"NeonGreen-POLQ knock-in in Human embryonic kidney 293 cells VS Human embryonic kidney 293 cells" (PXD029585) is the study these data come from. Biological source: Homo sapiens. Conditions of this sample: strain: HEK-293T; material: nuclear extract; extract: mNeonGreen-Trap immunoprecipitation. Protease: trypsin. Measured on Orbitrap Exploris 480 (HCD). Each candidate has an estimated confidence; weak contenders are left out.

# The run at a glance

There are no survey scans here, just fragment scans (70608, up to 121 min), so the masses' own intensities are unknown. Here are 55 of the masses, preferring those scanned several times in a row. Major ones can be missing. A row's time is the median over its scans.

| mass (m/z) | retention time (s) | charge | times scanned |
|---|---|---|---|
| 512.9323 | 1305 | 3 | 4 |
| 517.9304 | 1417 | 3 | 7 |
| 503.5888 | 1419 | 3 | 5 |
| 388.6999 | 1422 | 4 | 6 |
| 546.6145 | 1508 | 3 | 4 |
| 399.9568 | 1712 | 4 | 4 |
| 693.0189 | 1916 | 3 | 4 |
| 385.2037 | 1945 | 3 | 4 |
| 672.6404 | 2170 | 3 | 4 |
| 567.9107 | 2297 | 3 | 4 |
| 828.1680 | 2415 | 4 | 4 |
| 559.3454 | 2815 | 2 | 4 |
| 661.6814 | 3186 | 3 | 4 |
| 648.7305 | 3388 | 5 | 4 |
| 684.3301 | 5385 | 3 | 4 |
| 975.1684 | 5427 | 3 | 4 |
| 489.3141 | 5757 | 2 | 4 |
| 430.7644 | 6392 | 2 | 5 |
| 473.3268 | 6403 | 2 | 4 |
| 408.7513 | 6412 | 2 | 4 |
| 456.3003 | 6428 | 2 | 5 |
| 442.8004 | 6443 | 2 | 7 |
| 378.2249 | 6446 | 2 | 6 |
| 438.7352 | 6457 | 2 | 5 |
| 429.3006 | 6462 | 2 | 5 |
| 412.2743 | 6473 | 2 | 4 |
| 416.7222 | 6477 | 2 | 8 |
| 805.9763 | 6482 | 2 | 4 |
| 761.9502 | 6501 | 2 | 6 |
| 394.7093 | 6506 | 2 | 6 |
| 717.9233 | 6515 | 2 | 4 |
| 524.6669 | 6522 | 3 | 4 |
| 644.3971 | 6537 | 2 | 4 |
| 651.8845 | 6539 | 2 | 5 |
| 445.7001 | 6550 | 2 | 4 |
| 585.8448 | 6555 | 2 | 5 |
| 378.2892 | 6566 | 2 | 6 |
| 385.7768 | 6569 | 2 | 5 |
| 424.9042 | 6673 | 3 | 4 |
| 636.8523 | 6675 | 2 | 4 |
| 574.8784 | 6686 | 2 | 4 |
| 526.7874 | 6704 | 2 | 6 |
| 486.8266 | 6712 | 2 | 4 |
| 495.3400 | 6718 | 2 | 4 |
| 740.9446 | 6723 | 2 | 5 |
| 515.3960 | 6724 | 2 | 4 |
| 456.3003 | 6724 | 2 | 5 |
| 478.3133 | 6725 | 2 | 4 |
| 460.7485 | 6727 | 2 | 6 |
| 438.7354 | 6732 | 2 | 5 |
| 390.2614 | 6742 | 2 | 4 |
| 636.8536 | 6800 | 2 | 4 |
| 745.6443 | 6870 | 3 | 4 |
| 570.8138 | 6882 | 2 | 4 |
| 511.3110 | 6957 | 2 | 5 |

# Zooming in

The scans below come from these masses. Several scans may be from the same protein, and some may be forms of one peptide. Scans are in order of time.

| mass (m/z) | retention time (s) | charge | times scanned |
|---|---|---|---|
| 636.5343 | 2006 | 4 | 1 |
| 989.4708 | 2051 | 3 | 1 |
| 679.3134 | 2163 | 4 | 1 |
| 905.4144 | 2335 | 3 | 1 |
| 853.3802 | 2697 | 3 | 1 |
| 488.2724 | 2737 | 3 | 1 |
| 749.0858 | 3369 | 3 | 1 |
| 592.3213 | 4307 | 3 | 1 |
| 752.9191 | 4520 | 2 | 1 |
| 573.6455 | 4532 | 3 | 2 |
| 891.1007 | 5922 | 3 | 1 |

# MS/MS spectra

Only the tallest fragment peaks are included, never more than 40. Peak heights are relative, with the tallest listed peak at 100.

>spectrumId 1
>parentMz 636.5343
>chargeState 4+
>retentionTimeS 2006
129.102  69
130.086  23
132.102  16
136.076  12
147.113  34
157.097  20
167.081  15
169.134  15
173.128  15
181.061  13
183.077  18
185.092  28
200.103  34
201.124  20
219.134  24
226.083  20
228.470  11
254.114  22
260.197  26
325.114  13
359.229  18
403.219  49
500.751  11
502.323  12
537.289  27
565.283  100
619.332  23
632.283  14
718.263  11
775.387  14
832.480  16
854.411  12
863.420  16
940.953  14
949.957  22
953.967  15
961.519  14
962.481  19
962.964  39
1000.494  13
Peak annotations:
ion	m/z
y_1	147.113
y_2	260.197
y_4	502.323
y_6²⁺	359.229
y_7	832.480
y_8	961.519
y_14²⁺	863.420
y_1-H2O	129.102
y_1-NH3	130.086
y_14-H2O²⁺	854.411
b_2-NH3	226.083
precursor-NH3⁴⁺	632.283
immonium Y	136.076
Peptide: QNGSNDSDRYSDNEEDSKIELK
Confidence in the match: highly likely
Also possible: nothing close

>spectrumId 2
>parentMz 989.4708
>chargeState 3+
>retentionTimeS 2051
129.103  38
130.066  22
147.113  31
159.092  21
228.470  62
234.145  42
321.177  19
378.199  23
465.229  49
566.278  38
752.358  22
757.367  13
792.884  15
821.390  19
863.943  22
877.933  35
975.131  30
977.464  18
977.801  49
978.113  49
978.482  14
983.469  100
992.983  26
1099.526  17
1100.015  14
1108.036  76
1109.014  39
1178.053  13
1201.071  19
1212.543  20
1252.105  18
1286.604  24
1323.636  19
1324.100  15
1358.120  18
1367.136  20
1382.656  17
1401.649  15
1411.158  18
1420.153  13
Peak annotations:
ion	m/z
y_1	147.113
y_2	234.145
y_3	321.177
y_4	378.199
y_5	465.229
y_6	566.278
y_7	752.358
y_11	1212.543
y_13	1382.656
b_12²⁺	757.367
b_13²⁺	792.884
b_14²⁺	821.390
b_15²⁺	877.933
b_17²⁺	992.983
b_19²⁺	1108.036
b_20²⁺	1201.071
b_23²⁺	1323.636
b_24²⁺	1367.136
y_1-H2O	129.103
y_25-NH3²⁺	1411.158
b_19-NH3²⁺	1099.526
b_22-NH3²⁺	1286.604
b_24-H2O²⁺	1358.120
b_25-H2O²⁺	1401.649
precursor-H2O³⁺	983.469
immonium W	159.092
Peptide: QRRVEHNQSYSQAGITETEWTSGSSK
Confidence in the match: highly likely
Also possible: nothing close

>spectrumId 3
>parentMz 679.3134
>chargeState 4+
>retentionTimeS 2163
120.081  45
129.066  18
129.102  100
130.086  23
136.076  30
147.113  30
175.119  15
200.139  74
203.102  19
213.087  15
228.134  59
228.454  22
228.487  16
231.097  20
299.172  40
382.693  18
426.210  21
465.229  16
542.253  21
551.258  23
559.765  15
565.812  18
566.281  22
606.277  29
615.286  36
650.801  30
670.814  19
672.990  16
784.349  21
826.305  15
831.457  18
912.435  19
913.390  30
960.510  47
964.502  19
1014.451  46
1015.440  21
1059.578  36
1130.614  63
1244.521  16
Compared with scan 2, this peptide measures about 252.17 Da lighter. Shared peaks include scan 2's y_1, y_5 and y_6.
Peak annotations:
ion	m/z
y_1	147.113
y_5	465.229
y_6	566.281
y_7	784.349
y_8	913.390
y_9	1014.451
y_11	1244.521
b_6²⁺	382.693
b_7²⁺	426.210
b_9²⁺	551.258
b_10²⁺	615.286
b_11²⁺	650.801
y_1-H2O	129.102
y_1-NH3	130.086
b_2-NH3²⁺	120.081
b_9-H2O²⁺	542.253
b_10-H2O²⁺	606.277
internal AG	129.066
internal TE-CO	203.102
internal TE-H2O	213.087
internal TE	231.097
immonium Y	136.076
Peptide: RVEHNQSYSQAGITETEW(+31.99)TSGSSK
Confidence in the match: highly likely
Also possible: nothing close

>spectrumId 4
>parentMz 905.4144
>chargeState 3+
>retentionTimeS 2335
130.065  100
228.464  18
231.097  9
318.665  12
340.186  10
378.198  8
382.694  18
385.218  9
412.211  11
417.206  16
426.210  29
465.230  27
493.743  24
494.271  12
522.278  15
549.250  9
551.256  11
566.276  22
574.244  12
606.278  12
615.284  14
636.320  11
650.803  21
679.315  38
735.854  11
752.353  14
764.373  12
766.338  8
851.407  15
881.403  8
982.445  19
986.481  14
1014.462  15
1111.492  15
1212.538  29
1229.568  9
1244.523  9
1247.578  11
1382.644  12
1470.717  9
Peak annotations: none
Peptide: unidentified

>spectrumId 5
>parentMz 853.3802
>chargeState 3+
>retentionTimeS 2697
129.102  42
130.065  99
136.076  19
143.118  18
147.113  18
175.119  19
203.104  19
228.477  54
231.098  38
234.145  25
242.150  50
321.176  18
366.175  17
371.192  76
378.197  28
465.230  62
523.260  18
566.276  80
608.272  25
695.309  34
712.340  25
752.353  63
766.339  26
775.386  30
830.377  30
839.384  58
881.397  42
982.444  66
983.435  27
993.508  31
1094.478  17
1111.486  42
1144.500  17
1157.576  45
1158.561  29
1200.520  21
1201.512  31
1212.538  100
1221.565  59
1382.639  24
Peak annotations: none
Peptide: unassigned

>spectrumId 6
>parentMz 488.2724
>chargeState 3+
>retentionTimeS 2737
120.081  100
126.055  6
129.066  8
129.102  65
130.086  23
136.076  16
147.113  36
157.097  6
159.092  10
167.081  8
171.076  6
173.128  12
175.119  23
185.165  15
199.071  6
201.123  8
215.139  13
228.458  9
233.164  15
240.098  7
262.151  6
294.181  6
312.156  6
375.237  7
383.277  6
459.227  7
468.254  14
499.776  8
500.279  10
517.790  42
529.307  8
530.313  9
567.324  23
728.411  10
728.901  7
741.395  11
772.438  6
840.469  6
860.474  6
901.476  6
Peak annotations:
ion	m/z
y_1	147.113
y_2	294.181
y_8²⁺	468.254
y_9²⁺	517.790
y_10²⁺	567.324
y_1-H2O	129.102
y_1-NH3	130.086
b_2-H2O	199.071
b_3-H2O	312.156
internal SL-CO	173.128
internal SL	201.123
immonium F	120.081
Peptide: ESLVVNRVTGNFK
Confidence in the match: almost certain
Also possible: nothing close

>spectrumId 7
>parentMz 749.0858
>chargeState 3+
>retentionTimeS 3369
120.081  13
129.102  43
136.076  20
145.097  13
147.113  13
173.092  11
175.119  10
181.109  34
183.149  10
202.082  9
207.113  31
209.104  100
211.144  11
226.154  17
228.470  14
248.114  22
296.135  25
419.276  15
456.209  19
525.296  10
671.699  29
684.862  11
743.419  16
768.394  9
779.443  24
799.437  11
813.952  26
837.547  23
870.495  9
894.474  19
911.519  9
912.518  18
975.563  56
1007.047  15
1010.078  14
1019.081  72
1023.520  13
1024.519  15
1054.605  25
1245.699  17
Peak annotations:
ion	m/z
y_1	147.113
y_7	837.547
y_7²⁺	419.276
y_14²⁺	813.952
y_15²⁺	870.495
y_17²⁺	975.563
y_18²⁺	1019.081
y_19²⁺	1054.605
b_2	209.104
b_3	296.135
y_1-H2O	129.102
y_2-H2O	226.154
y_18-H2O²⁺	1010.078
a_2	181.109
precursor-NH3³⁺	743.419
internal PI-CO	183.149
internal PI	211.144
immonium F	120.081
Peptide: HASPILPITEFSDIPRRAPK
Confidence in the match: highly likely
Also possible: nothing close

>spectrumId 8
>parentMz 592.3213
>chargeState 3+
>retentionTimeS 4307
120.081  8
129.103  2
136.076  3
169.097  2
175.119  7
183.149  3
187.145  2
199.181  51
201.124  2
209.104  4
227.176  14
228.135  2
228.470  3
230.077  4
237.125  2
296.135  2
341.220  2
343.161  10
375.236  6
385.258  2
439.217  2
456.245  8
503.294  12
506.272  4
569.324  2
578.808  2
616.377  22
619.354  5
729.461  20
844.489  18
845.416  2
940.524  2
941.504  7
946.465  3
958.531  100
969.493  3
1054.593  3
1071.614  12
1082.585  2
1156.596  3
Peak annotations:
ion	m/z
y_1	175.119
y_3	385.258
y_7	845.416
y_8	946.465
y_10	1156.596
y_10²⁺	578.808
b_2	209.104
b_3	296.135
b_5	506.272
b_6	619.354
immonium F	120.081
Peptide: HASPILPITEFSD(-18.01)IPR
Confidence in the match: less likely
Also possible: HASPILPITEFS(-18.01)DIPR [less likely]; HASPILPITE(-18.01)FSDIPR [less likely]
The peaks do not settle the modification site.

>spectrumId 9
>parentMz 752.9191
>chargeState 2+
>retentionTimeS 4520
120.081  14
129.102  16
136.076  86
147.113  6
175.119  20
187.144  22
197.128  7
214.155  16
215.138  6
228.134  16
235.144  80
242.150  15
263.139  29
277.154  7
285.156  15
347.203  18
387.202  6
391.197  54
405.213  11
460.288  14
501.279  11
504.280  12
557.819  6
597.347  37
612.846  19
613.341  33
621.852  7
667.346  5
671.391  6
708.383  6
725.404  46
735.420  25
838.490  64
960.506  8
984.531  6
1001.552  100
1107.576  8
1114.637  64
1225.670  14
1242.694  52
Peak annotations:
ion	m/z
y_1	175.119
y_3	347.203
y_4	460.288
y_5	597.347
y_6	725.404
y_7	838.490
y_8	1001.552
y_8²⁺	501.279
y_9	1114.637
y_9²⁺	557.819
y_10	1242.694
y_10²⁺	621.852
y_11²⁺	671.391
b_2	263.139
b_3	391.197
b_4	504.280
b_5	667.346
y_6-NH3	708.383
y_8-NH3	984.531
y_10-NH3	1225.670
y_10-H2O²⁺	612.846
y_10-NH3²⁺	613.341
a_2	235.144
internal LT-CO	187.144
internal LT-H2O	197.128
internal QL-CO	214.155
internal LT	215.138
internal VQ	228.134
internal QL	242.150
internal LY	277.154
internal QLY	405.213
immonium Y	136.076
Peptide: YVQLYLQHLTAR
Confidence in the match: almost certain
Also possible: nothing close

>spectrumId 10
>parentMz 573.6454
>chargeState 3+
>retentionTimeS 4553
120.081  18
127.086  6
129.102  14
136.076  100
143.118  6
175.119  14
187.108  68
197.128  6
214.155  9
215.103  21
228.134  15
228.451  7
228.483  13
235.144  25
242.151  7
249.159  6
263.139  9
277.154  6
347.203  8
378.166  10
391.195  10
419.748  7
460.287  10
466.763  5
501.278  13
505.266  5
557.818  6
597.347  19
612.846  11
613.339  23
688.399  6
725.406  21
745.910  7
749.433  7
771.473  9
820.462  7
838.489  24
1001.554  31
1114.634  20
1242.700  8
Relative to scan 9, this peptide measures about 214.09 Da heavier. The peaks in common include scan 9's y_5, y_6, y_7, y_8, y_8²⁺, y_9, y_9²⁺ and y_10.
Peak annotations:
ion	m/z
y_1	175.119
y_3	347.203
y_4	460.287
y_5	597.347
y_6	725.406
y_7	838.489
y_7²⁺	419.748
y_8	1001.554
y_8²⁺	501.278
y_9	1114.634
y_9²⁺	557.818
y_10	1242.700
b_2	215.103
b_3	378.166
y_10-H2O²⁺	612.846
y_10-NH3²⁺	613.339
a_2	187.108
internal QL-CO	214.155
internal VQ	228.134
internal VY-CO	235.144
internal QL	242.151
internal LY-CO	249.159
internal VY	263.139
internal LY	277.154
internal YVQ	391.195
immonium Y	136.076
Peptide: DVYVQLYLQHLTAR
Confidence in the match: almost certain
Also possible: nothing close

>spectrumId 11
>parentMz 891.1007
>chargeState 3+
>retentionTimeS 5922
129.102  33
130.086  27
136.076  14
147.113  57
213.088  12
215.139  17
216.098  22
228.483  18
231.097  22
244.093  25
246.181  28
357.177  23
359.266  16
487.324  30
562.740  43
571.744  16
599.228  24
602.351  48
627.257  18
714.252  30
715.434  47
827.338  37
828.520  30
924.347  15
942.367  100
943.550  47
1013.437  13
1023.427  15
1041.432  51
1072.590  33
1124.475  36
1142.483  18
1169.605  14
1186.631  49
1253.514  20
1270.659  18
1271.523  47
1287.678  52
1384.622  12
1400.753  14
Peak annotations:
ion	m/z
y_1	147.113
y_2	246.181
y_3	359.266
y_4	487.324
y_5	602.351
y_6	715.434
y_7	828.520
y_8	943.550
y_9	1072.590
y_10	1186.631
y_11	1287.678
y_12	1400.753
b_5	599.228
b_6	714.252
b_7	827.338
b_8	942.367
b_9	1041.432
b_10	1142.483
b_10²⁺	571.744
b_11	1271.523
b_12	1384.622
y_1-H2O	129.102
y_1-NH3	130.086
y_10-NH3	1169.605
y_11-NH3	1270.659
b_8-H2O	924.347
b_9-H2O	1023.427
b_10-H2O	1124.475
b_10-H2O²⁺	562.740
b_11-H2O	1253.514
b_11-H2O²⁺	627.257
a_2	213.088
a_9	1013.437
internal LT	215.139
internal TN	216.098
internal TE	231.097
internal NE	244.093
internal LDQ	357.177
Peptide: (-17.03)-QEDKDDLDVTELTNEDLLDQLVK
Confidence in the match: almost certain
Also possible: nothing close

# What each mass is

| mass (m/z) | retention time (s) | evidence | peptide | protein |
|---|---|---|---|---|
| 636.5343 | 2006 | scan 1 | QNGSNDSDRYSDNEEDSKIELK | TMPO |
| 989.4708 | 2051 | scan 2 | QRRVEHNQSYSQAGITETEWTSGSSK | TMPO |
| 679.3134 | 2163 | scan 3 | RVEHNQSYSQAGITETEW(+31.99)TSGSSK | TMPO |
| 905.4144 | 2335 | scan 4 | unassigned | - |
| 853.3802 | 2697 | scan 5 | unassigned | - |
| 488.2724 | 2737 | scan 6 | ESLVVNRVTGNFK | TMPO |
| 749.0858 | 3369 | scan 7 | HASPILPITEFSDIPRRAPK | TMPO |
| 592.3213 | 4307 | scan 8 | HASPILPITEFSD(-18.01)IPR (only a guess) | TMPO, if the peptide is right |
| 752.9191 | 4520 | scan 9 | YVQLYLQHLTAR | TMPO |
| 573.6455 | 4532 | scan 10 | DVYVQLYLQHLTAR | TMPO |
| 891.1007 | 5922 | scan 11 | (-17.03)-QEDKDDLDVTELTNEDLLDQLVK | TMPO |

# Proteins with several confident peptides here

- Scans 1, 2, 3, 6, 7, 9, 10 and 11: 8 peptides of Lamina-associated polypeptide 2, isoforms beta/gamma (TMPO, P42167). These scans cover residues 35-48, 104-126, 174-195, 214-239 and 291-323 of its 454 residues. Scan 8 may belong here too.